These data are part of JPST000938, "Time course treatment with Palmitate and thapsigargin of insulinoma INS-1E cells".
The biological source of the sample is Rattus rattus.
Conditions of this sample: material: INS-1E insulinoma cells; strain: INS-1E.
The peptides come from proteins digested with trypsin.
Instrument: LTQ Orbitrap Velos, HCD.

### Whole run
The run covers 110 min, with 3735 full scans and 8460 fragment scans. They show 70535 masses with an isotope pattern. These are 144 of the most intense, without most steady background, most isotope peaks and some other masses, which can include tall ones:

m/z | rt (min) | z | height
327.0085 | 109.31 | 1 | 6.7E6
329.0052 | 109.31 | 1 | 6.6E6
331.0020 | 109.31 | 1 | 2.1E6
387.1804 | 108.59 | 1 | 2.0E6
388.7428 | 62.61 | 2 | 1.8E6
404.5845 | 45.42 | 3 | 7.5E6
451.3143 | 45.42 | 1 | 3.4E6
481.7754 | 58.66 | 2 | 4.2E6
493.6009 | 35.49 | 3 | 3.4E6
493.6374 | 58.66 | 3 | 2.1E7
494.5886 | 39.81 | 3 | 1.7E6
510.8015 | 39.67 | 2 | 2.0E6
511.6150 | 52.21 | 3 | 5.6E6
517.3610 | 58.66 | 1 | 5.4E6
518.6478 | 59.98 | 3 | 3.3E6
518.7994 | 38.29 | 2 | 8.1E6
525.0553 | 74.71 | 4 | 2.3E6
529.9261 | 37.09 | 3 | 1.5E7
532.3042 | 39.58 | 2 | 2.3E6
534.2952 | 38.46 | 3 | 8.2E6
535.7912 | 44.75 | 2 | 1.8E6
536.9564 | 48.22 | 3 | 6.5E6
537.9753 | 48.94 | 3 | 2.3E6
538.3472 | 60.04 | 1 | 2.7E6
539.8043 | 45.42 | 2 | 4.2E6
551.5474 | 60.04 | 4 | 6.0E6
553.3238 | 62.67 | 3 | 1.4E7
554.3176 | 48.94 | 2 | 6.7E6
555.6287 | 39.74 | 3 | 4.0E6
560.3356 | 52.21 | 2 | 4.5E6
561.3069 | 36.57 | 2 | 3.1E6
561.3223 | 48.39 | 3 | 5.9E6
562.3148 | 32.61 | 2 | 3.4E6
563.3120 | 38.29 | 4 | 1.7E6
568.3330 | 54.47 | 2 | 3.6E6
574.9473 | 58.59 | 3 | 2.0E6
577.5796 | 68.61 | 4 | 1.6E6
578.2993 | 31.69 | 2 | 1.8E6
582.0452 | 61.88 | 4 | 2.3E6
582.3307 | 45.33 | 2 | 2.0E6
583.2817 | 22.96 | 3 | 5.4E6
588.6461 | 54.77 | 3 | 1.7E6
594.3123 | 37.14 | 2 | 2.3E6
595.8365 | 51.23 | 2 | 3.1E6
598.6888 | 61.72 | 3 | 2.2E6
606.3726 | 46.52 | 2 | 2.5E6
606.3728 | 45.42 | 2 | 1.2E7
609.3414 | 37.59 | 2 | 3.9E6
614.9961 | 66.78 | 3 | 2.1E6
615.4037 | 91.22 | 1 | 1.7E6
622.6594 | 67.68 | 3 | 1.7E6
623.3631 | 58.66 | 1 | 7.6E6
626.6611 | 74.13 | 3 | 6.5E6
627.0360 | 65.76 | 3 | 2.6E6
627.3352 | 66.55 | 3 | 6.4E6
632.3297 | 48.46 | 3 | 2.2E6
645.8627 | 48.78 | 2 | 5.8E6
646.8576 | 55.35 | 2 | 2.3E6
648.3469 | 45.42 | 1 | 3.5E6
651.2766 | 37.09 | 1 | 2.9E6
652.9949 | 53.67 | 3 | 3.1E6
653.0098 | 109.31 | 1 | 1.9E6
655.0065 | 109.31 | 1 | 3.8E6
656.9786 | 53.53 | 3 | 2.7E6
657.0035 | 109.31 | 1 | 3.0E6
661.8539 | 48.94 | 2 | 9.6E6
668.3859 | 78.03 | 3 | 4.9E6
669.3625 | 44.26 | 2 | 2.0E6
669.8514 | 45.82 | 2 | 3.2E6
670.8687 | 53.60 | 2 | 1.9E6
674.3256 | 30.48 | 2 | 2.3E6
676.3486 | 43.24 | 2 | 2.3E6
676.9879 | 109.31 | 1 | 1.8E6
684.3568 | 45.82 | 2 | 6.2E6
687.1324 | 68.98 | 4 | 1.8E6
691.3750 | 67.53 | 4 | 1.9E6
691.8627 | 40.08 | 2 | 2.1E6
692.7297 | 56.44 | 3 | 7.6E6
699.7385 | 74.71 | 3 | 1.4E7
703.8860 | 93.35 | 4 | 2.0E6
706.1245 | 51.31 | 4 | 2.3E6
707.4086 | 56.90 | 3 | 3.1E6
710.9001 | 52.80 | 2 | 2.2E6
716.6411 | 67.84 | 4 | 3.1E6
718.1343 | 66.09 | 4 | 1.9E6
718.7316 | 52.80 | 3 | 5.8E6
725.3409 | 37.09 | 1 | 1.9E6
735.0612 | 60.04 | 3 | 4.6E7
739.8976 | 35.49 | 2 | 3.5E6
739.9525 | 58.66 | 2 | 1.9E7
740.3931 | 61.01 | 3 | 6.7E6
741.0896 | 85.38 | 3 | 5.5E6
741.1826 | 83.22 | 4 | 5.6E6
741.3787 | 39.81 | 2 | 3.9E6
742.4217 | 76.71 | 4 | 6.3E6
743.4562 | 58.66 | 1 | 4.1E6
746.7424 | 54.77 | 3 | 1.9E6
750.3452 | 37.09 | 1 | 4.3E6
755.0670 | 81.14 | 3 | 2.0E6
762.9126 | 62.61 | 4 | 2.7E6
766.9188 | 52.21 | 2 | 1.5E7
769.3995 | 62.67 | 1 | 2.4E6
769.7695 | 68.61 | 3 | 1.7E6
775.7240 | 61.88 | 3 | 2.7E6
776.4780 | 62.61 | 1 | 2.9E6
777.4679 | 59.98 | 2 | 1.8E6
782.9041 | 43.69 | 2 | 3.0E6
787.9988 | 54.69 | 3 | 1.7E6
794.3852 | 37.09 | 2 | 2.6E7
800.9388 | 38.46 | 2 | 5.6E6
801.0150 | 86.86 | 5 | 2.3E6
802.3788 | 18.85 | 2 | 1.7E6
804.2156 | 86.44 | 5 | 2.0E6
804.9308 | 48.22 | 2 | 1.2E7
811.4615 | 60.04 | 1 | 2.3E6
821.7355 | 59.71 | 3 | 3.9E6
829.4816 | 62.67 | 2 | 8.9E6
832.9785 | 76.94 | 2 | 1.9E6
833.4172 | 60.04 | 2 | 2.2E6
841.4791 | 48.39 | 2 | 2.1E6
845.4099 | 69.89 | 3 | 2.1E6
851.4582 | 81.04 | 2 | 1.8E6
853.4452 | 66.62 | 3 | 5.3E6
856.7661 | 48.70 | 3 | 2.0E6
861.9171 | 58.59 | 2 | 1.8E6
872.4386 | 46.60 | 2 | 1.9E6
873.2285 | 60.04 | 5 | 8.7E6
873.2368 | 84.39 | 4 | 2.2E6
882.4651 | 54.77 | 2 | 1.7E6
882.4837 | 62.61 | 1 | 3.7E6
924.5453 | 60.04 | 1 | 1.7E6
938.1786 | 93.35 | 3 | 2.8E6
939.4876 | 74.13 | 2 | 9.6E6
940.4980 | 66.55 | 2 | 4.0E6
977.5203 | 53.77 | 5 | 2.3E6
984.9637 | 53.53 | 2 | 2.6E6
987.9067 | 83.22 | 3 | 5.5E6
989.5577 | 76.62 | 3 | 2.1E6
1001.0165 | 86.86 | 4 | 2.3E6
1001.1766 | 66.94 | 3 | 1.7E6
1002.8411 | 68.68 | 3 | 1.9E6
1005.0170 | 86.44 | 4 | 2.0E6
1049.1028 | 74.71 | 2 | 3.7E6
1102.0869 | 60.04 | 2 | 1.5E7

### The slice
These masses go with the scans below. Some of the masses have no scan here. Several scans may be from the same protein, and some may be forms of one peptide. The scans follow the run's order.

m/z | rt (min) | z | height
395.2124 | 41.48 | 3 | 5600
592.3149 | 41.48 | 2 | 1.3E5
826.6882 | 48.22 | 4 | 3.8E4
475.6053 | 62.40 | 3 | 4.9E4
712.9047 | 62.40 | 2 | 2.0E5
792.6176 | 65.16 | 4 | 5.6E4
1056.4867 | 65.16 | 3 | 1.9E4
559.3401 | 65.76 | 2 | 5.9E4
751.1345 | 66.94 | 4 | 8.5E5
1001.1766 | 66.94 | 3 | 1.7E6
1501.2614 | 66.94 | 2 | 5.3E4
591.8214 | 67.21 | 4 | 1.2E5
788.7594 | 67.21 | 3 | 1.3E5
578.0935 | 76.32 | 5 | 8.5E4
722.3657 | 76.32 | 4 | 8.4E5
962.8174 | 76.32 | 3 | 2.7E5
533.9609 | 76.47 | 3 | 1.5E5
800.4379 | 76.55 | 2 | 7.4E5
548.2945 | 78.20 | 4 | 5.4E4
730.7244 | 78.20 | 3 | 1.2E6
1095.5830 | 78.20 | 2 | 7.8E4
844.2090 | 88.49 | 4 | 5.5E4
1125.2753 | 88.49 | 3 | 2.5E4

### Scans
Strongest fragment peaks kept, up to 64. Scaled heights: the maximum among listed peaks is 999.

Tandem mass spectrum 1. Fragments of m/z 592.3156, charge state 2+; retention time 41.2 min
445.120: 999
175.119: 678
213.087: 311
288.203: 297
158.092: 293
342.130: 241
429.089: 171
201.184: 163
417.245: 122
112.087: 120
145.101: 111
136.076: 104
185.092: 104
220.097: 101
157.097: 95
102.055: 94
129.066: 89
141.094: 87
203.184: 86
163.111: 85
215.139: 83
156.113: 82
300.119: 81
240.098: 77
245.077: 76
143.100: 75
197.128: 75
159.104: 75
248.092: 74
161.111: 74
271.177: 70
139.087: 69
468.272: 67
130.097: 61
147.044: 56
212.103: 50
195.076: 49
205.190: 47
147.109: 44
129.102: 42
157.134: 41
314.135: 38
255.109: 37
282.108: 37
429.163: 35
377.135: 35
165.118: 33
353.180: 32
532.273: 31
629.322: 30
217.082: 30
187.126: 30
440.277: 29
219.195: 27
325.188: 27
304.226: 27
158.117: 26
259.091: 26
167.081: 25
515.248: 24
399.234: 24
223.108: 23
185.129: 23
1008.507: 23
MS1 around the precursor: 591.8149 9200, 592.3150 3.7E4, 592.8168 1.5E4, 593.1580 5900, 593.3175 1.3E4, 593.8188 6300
Annotation:
102.055: imm(E)
112.087: imm(R-NH3)
136.076: imm(Y)
158.092: y1-NH3
175.119: y1
271.177: y2-NH3
282.108: internal-SPD-H2O
288.203: y2
300.119: internal-SPD
342.130: internal-PDE
399.234: y3-H2O
417.245: y3
429.163: internal-SPDE
440.277: a1
468.272: b1
515.248: y4-NH3
532.273: y4
629.322: y5
Possible identities:
- (+304.21)-YSPDELR 99%

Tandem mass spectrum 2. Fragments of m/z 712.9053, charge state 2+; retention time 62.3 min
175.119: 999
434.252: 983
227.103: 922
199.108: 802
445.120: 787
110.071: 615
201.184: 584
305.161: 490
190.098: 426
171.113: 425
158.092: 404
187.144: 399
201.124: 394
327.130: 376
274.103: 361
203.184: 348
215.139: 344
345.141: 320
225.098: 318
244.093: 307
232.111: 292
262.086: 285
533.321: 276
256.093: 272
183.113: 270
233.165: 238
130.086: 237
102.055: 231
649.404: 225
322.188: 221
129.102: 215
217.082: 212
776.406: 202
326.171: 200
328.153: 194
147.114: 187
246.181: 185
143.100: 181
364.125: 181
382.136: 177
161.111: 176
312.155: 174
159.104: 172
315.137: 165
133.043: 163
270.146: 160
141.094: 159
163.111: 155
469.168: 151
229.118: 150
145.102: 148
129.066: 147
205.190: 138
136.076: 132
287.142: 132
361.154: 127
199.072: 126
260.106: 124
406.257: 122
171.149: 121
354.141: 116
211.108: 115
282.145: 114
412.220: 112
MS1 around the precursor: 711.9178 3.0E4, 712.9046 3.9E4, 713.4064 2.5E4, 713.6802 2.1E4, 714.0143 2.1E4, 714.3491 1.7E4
Annotation:
102.055: imm(E)
158.092: y1-NH3
175.119: y1
244.093: internal-AGD
256.093: internal-GDT-H2O
274.103: internal-GDT
305.161: y2-NH3
322.188: y2
345.141: internal-AGDT
406.257: a1
434.252: b1
533.321: b2
649.404: y5
776.406: b5
Possible identities:
- (+304.21)-EVAGDTIIFR 99%

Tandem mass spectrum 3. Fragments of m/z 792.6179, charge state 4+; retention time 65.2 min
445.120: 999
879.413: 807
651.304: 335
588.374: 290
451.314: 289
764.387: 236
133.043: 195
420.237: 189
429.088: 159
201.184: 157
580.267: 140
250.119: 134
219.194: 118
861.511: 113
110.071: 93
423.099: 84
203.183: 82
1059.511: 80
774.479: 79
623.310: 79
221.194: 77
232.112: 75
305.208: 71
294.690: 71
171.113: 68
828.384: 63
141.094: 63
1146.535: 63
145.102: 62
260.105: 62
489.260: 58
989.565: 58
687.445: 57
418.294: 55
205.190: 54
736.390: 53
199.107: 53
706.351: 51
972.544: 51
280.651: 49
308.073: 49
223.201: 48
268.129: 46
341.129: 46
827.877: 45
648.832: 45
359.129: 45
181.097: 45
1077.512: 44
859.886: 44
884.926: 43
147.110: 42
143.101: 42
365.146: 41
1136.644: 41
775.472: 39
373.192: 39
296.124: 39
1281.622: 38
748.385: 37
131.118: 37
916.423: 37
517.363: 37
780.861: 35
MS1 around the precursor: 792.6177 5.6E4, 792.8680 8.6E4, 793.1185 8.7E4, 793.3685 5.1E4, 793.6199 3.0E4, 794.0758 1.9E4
Annotation:
110.071: imm(H)
133.043: imm(C(cam))
171.113: internal-PT-CO
181.097: internal-PT-H2O
199.107: internal-PT
232.112: internal-C(+57.02)V-CO
260.105: internal-C(+57.02)V
294.690: y2²⁺
305.208: intact tag
308.073: internal-C(+57.02)M(+15.99)
373.192: internal-C(+57.02)VL
420.237: b1
423.099: internal-C(+57.02)M(+15.99)D
451.314: y1
580.267: b2
588.374: y2
623.310: a3
648.832: y8²⁺
651.304: b3
687.445: y3
706.351: y9²⁺
736.390: a4
764.387: b4
774.479: y4
775.472: y4 M+1
827.877: y11-CH4SO²⁺
828.384: y11-CH4SO²⁺ M+1
859.886: y11²⁺
861.511: y5
879.413: b5
916.423: y12²⁺
972.544: y6-NH3
989.565: y6
1059.511: b7-H2O
1077.512: b7
1136.644: y7
Possible identities:
- (+304.21)-DC(+57.02)AIDPTC(+57.02)VLC(+57.02)M(+15.99)DC(+57.02)FQSSVHK(+304.21) 99%

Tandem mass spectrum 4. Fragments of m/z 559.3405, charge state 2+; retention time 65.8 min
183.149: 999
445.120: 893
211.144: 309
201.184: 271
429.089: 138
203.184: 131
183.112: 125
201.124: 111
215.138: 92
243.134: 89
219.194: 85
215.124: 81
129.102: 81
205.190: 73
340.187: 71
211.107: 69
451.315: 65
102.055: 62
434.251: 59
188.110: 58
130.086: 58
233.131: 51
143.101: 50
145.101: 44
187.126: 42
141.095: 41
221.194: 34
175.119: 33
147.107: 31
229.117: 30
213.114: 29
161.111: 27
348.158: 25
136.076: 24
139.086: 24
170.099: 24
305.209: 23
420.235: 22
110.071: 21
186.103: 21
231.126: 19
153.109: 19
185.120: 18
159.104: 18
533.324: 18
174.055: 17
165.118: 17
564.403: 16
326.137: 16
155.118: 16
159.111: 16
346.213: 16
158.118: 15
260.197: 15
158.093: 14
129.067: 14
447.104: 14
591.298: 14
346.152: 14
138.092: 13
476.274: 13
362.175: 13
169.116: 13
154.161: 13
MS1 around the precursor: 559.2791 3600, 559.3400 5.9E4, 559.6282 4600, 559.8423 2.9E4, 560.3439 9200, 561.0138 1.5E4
Annotation:
102.055: a1
215.138: a2
243.134: b2
305.209: intact tag
340.187: b3
451.315: y1
564.403: y2
Possible identities:
- (+42.01)-SIPVDLK(+304.21) 60%

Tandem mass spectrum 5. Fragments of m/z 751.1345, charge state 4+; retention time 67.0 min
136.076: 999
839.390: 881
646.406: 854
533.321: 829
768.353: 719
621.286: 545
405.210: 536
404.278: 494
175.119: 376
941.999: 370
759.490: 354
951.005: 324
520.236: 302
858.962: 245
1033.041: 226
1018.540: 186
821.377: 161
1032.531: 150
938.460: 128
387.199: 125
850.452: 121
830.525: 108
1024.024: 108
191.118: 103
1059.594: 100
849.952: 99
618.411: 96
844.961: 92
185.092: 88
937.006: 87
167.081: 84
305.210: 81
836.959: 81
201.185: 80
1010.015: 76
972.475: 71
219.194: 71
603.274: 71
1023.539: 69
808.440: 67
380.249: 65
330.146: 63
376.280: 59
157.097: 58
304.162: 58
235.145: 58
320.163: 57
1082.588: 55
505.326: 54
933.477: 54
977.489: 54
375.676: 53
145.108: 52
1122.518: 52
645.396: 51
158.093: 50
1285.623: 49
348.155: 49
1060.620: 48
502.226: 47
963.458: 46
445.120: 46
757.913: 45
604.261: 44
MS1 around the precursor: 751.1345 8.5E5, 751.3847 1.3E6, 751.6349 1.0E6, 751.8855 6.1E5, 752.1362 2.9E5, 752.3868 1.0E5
Annotation:
136.076: imm(Y)
157.097: internal-PS-CO
158.093: y1-NH3
167.081: internal-PS-H2O
175.119: y1
185.092: internal-PS
304.162: y2
305.210: intact tag
320.163: internal-AFT
330.146: internal-PSY-H2O
348.155: internal-PSY
375.676: y6-H2O²⁺
376.280: a1
387.199: y3-H2O
404.278: b1
405.210: y3
502.226: y4-H2O
505.326: a2
520.236: y4
533.321: b2
603.274: y5-H2O
604.261: y5-NH3
618.411: a3
621.286: y5
646.406: b3
757.913: b11²⁺
759.490: b4
768.353: y6
808.440: b12²⁺
821.377: y7-H2O
830.525: b5
839.390: y7
849.952: b13-H2O²⁺
850.452: b13-NH3²⁺
858.962: b13²⁺
938.460: y8
941.999: b15-H2O²⁺
951.005: b15²⁺
963.458: y17-NH3²⁺
1023.539: b16-H2O²⁺
1024.024: b16-NH3²⁺
1032.531: b16²⁺
1033.041: b16²⁺ M+1
1059.594: b7
1285.623: y11
Possible identities:
- (+304.21)-VEIIANDQGNRTTPSYVAFTDTER 99%

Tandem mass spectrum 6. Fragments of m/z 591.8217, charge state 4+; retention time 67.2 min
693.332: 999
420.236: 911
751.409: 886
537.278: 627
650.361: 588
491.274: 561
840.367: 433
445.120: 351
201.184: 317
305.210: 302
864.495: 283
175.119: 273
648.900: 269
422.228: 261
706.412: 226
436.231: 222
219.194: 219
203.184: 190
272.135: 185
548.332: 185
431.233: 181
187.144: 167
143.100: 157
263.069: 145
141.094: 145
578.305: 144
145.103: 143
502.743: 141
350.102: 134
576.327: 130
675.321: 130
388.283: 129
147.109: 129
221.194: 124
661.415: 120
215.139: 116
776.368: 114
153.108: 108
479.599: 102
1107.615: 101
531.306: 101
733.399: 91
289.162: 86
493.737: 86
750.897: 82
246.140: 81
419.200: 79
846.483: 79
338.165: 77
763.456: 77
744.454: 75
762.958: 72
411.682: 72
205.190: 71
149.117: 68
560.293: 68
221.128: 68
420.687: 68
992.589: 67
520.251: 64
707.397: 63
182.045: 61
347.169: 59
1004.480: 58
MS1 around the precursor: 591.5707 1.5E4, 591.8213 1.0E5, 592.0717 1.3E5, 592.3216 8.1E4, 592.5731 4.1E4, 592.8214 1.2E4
Annotation:
175.119: y1
187.144: internal-LT-CO
215.139: internal-LT
263.069: internal-DM(+15.99)
272.135: y2-NH3
289.162: y2
305.210: intact tag
350.102: internal-SDM(+15.99)
419.200: y3-NH3
420.236: b1
436.231: y3
491.274: b2
520.251: y4-NH3
537.278: y4
548.332: internal-DK(+304.21)
560.293: b3-H2O
578.305: b3
648.900: y8²⁺
650.361: y5
661.415: internal-IDK(+304.21)
675.321: b4-H2O
693.332: b4
706.412: y9²⁺
733.399: y6-H2O
750.897: b8²⁺
751.409: y6
762.958: y10²⁺
763.456: y10²⁺ M+1
776.368: b5-CH4SO
840.367: b5
846.483: y7-H2O
864.495: y7
1004.480: b7-CH4SO
Possible identities:
- (+304.21)-N(+0.98)ASDM(+15.99)IDK(+304.21)LTLTFNR 99%

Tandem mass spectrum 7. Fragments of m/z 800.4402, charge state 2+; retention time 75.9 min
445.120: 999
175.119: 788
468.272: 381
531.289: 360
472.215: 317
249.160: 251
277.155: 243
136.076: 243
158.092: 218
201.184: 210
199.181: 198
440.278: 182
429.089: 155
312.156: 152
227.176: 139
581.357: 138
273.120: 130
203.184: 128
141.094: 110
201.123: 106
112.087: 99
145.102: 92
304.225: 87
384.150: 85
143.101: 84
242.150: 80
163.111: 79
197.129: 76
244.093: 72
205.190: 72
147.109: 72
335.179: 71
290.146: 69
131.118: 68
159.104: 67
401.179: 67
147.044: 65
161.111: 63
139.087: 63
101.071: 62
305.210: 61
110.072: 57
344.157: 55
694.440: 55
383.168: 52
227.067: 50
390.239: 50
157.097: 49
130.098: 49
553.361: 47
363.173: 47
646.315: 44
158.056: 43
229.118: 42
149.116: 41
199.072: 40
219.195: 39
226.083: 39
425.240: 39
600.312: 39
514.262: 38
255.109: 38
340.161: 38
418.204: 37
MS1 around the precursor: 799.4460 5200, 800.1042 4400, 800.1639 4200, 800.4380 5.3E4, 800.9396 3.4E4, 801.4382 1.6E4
Annotation:
101.071: imm(Q)
112.087: imm(R-NH3)
136.076: imm(Y)
158.092: y1-NH3
175.119: y1
273.120: y2-NH3
290.146: y2
305.210: intact tag
401.179: y3-NH3
418.204: y3
440.278: a1
468.272: b1
514.262: y4-NH3
531.289: y4
553.361: a2
581.357: b2
646.315: y5
694.440: b3
Possible identities:
- (+304.21)-YLLLM(+15.99)DLQDR 99%

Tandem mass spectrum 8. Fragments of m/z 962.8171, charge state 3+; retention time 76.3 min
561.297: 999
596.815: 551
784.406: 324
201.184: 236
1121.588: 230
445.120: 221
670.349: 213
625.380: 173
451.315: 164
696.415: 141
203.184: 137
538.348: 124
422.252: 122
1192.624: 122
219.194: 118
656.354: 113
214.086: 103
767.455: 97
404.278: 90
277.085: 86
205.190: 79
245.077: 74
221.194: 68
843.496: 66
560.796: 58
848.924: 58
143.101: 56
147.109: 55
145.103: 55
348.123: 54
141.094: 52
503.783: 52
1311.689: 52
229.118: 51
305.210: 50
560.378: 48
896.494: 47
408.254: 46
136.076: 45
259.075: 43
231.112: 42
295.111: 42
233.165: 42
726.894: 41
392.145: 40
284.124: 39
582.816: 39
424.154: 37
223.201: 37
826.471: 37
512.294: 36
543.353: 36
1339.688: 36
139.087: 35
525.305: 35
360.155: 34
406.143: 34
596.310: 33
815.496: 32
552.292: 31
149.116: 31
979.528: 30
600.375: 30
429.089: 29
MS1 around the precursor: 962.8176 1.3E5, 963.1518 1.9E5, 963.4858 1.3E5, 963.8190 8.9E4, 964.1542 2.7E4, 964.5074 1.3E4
Annotation:
136.076: imm(Y)
229.118: internal-LD
245.077: internal-DE
259.075: internal-M(+15.99)E-H2O
277.085: internal-M(+15.99)E
284.124: internal-GPE
295.111: internal-FM(+15.99)
305.210: intact tag
348.123: internal-M(+15.99)EA
392.145: internal-DEF
404.278: b1
406.143: internal-EFM(+15.99)-H2O
422.252: b5²⁺
424.154: internal-EFM(+15.99)
451.315: y1
503.783: b6²⁺
538.348: y2
543.353: b2-NH3
552.292: b7-H2O²⁺
560.378: b2
561.297: b7²⁺
596.815: b8²⁺
600.375: b3-NH3
625.380: y3
670.349: b9²⁺
696.415: y4
726.894: b10²⁺
767.455: y5
784.406: b11²⁺
815.496: a5
826.471: b5-NH3
843.496: b5
848.924: b12²⁺
896.494: y6
979.528: y7-CH4SO
1121.588: b7
1192.624: b8
1311.689: a9
1339.688: b9
Possible identities:
- (+304.21)-VRGPEYDAFLDEFM(+15.99)EAASSK(+304.21) 99%

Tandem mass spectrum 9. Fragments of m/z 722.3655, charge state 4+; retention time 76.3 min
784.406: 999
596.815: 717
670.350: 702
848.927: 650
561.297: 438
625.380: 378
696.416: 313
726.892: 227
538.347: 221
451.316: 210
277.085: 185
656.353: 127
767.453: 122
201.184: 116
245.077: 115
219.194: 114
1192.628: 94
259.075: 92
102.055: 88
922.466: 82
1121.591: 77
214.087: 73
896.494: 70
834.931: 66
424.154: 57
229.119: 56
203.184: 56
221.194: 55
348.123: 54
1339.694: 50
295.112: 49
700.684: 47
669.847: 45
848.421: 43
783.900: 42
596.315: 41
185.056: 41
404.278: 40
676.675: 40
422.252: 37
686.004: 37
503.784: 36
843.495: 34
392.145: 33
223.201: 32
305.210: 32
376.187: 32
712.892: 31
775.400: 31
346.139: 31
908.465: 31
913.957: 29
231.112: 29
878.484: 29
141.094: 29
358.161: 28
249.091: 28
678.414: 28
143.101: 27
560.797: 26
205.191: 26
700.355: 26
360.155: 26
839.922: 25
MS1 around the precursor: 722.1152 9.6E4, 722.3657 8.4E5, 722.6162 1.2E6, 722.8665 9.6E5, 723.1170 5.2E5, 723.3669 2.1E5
The same neutral mass as scan 8, in a different charge state and at about the same time. The peaks in common include scan 8's b11²⁺, b12²⁺, y1, y2, y3, y4, y5 and y6.
Annotation:
102.055: imm(E)
229.119: internal-LD
245.077: internal-DE
249.091: internal-M(+15.99)E-CO
259.075: internal-M(+15.99)E-H2O
277.085: internal-M(+15.99)E
295.112: internal-FM(+15.99)
305.210: intact tag
348.123: internal-M(+15.99)EA
358.161: internal-LDE
376.187: internal-FLD
392.145: internal-DEF
404.278: b1
422.252: b5²⁺
424.154: internal-EFM(+15.99)
451.316: y1
503.784: b6²⁺
538.347: y2
561.297: b7²⁺
596.815: b8²⁺
625.380: y3
670.350: b9²⁺
678.414: y4-H2O
696.416: y4
726.892: b10²⁺
767.453: y5
775.400: b11-H2O²⁺
784.406: b11²⁺
839.922: b12-H2O²⁺
843.495: b5
848.927: b12²⁺
878.484: y6-H2O
896.494: y6
913.957: b13-NH3²⁺
922.466: b13²⁺
1121.591: b7
1192.628: b8
1339.694: b9
Possible identities:
- (+304.21)-VRGPEYDAFLDEFM(+15.99)EAASSK(+304.21) 99%

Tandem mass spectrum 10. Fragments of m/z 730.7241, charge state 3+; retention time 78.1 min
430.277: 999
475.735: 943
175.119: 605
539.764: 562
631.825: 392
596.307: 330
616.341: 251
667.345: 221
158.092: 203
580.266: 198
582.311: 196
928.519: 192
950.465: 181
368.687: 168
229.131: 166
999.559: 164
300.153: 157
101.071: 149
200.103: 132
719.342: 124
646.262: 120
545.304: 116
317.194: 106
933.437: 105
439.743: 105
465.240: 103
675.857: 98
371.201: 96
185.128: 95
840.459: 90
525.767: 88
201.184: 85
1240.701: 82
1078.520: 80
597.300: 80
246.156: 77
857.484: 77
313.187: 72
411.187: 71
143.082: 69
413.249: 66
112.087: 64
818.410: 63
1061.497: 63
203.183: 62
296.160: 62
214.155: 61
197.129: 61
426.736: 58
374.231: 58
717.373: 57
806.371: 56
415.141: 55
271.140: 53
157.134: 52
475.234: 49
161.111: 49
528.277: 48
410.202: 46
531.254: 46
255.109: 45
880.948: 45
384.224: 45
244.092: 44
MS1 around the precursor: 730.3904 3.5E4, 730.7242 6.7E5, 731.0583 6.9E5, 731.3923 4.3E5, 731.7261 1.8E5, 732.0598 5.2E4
Annotation:
101.071: imm(Q)
112.087: imm(R-NH3)
143.082: internal-AA
157.134: internal-LA-CO
158.092: y1-NH3
175.119: y1
185.128: internal-LA
200.103: internal-AQ
229.131: y2-NH3
244.092: internal-DQ
246.156: y2
271.140: internal-AAQ
300.153: internal-LAD
313.187: internal-QLA
317.194: y3
368.687: b3²⁺
371.201: internal-DRV
384.224: internal-QLAA
413.249: y4-NH3
430.277: y4
465.240: b1
475.735: b5²⁺
528.277: y5-NH3
531.254: b6-NH3²⁺
539.764: b6²⁺
545.304: y5
580.266: b2
596.307: b7²⁺
616.341: y6
631.825: b8²⁺
667.345: b9²⁺
719.342: b3-NH3
818.410: b4-NH3
840.459: y8-NH3
857.484: y8
880.948: b13²⁺
928.519: y9
933.437: b5-NH3
950.465: b5
999.559: y10
1061.497: b6-NH3
1078.520: b6
1240.701: y12
Possible identities:
- (+304.21)-C(+57.02)DRVDQLAAQLADLAAR 99%

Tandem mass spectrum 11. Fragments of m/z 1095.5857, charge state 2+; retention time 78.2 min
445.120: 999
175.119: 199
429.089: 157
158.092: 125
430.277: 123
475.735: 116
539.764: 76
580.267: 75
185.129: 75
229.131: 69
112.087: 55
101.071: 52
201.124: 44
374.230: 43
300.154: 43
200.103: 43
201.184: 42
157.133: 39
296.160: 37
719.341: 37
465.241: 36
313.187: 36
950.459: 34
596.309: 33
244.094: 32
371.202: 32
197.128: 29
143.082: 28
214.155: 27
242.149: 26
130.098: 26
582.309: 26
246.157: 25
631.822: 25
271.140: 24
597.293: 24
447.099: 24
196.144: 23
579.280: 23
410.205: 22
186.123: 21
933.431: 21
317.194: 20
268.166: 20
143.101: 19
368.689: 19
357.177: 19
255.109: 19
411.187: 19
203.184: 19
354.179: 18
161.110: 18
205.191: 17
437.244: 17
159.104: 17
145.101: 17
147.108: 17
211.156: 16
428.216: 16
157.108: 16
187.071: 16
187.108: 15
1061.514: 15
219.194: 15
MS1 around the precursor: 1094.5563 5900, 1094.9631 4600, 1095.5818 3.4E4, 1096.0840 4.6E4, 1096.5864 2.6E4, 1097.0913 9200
Same neutral mass as scan 10, at another charge and at about the same time. Shared peaks include that scan's b1, b2, b5, b8²⁺, y1, y2, y3 and y4.
Annotation:
101.071: imm(Q)
112.087: imm(R-NH3)
157.108: y1-H2O
158.092: y1-NH3
175.119: y1
229.131: y2-NH3
246.157: y2
271.140: internal-AAQ
300.154: internal-LAD
313.187: internal-QLA
317.194: y3
357.177: internal-DQL
371.202: internal-DRV
428.216: internal-DQLA
430.277: y4
437.244: a1
465.241: b1
580.267: b2
631.822: b8²⁺
719.341: b3-NH3
933.431: b5-NH3
950.459: b5
1061.514: b6-NH3
Possible identities:
- (+304.21)-C(+57.02)DRVDQLAAQLADLAAR 99%

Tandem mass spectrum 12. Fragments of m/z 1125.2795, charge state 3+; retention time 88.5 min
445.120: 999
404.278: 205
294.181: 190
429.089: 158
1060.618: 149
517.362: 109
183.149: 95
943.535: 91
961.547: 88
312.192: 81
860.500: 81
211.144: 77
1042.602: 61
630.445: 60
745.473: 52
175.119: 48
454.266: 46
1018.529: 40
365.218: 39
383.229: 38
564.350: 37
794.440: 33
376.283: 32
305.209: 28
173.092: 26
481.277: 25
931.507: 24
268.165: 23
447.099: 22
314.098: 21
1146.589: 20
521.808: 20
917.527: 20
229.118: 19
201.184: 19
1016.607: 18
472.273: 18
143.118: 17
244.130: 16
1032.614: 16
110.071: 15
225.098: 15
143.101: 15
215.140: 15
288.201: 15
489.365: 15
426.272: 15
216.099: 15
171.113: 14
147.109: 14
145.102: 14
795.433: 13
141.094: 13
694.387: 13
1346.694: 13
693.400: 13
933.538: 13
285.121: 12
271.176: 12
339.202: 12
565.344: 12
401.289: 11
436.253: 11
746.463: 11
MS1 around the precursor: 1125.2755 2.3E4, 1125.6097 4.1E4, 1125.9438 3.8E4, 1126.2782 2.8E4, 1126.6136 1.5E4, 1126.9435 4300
Annotation:
110.071: imm(H)
175.119: y1
244.130: internal-TAA
271.176: y2-NH3
288.201: y2
294.181: internal-PLT-H2O
305.209: intact tag
312.192: internal-PLT
376.283: a1
383.229: internal-PLTA
401.289: y3
404.278: b1
454.266: internal-PLTAA
489.365: a2
517.362: b2
564.350: y4
565.344: y4 M+1
630.445: b3
693.400: y5
745.473: b4
794.440: y6
795.433: y6 M+1
860.500: b5
931.507: y7
943.535: b6-H2O
961.547: b6
1018.529: y8
1032.614: a7
1042.602: b7-H2O
1060.618: b7
1146.589: y9
1346.694: y11
Possible identities:
- (+304.21)-VLLDDTVPLTAAVEASQSLQSHTEYIIR 99%

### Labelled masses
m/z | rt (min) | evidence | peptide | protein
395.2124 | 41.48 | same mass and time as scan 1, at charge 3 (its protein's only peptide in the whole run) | (+304.21)-YSPDELR | Phf10 (rests on one peptide)
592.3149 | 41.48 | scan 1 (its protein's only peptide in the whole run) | (+304.21)-YSPDELR | Phf10 (rests on one peptide)
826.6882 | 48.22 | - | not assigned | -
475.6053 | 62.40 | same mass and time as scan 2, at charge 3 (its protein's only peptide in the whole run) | (+304.21)-EVAGDTIIFR | Nfasc (rests on one peptide)
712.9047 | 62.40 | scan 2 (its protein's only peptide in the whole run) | (+304.21)-EVAGDTIIFR | Nfasc (rests on one peptide)
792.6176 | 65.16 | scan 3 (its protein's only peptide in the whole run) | (+304.21)-DC(+57.02)AIDPTC(+57.02)VLC(+57.02)M(+15.99)DC(+57.02)FQSSVHK(+304.21) | Ubr1 (rests on one peptide)
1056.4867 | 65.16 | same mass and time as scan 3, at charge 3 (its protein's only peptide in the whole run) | (+304.21)-DC(+57.02)AIDPTC(+57.02)VLC(+57.02)M(+15.99)DC(+57.02)FQSSVHK(+304.21) | Ubr1 (rests on one peptide)
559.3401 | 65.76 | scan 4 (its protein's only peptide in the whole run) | (+42.01)-SIPVDLK(+304.21) (uncertain) | Cdhr3, if the peptide is right (rests on one peptide)
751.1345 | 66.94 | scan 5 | (+304.21)-VEIIANDQGNRTTPSYVAFTDTER | Hspa8 (or a close relative)
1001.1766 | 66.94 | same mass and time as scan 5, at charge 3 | (+304.21)-VEIIANDQGNRTTPSYVAFTDTER | Hspa8 (or a close relative)
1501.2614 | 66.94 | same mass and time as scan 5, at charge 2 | (+304.21)-VEIIANDQGNRTTPSYVAFTDTER | Hspa8 (or a close relative)
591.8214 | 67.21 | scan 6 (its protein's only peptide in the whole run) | (+304.21)-N(+0.98)ASDM(+15.99)IDK(+304.21)LTLTFNR | Atp5f1c (rests on one peptide)
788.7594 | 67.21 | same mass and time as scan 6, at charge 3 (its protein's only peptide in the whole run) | (+304.21)-N(+0.98)ASDM(+15.99)IDK(+304.21)LTLTFNR | Atp5f1c (rests on one peptide)
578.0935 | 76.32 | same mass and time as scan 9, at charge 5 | (+304.21)-VRGPEYDAFLDEFM(+15.99)EAASSK(+304.21) | Me1
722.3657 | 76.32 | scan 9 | (+304.21)-VRGPEYDAFLDEFM(+15.99)EAASSK(+304.21) | Me1
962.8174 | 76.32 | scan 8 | (+304.21)-VRGPEYDAFLDEFM(+15.99)EAASSK(+304.21) | Me1
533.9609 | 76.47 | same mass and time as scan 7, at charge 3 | (+304.21)-YLLLM(+15.99)DLQDR | Me1
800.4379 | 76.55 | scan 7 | (+304.21)-YLLLM(+15.99)DLQDR | Me1
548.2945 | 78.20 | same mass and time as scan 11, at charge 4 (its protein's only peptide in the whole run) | (+304.21)-C(+57.02)DRVDQLAAQLADLAAR | Vcl (rests on one peptide)
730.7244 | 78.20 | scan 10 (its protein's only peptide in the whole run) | (+304.21)-C(+57.02)DRVDQLAAQLADLAAR | Vcl (rests on one peptide)
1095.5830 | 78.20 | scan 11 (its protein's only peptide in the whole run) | (+304.21)-C(+57.02)DRVDQLAAQLADLAAR | Vcl (rests on one peptide)
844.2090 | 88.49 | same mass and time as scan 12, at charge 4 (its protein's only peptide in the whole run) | (+304.21)-VLLDDTVPLTAAVEASQSLQSHTEYIIR | Pxk (rests on one peptide)
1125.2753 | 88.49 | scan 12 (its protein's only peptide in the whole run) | (+304.21)-VLLDDTVPLTAAVEASQSLQSHTEYIIR | Pxk (rests on one peptide)

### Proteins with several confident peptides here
- Scans 7, 8 and 9: 2 peptides of NADP-dependent malic enzyme (Me1, P13697, Rattus norvegicus). These scans cover residues 72-81 and 216-235 of its 572 residues.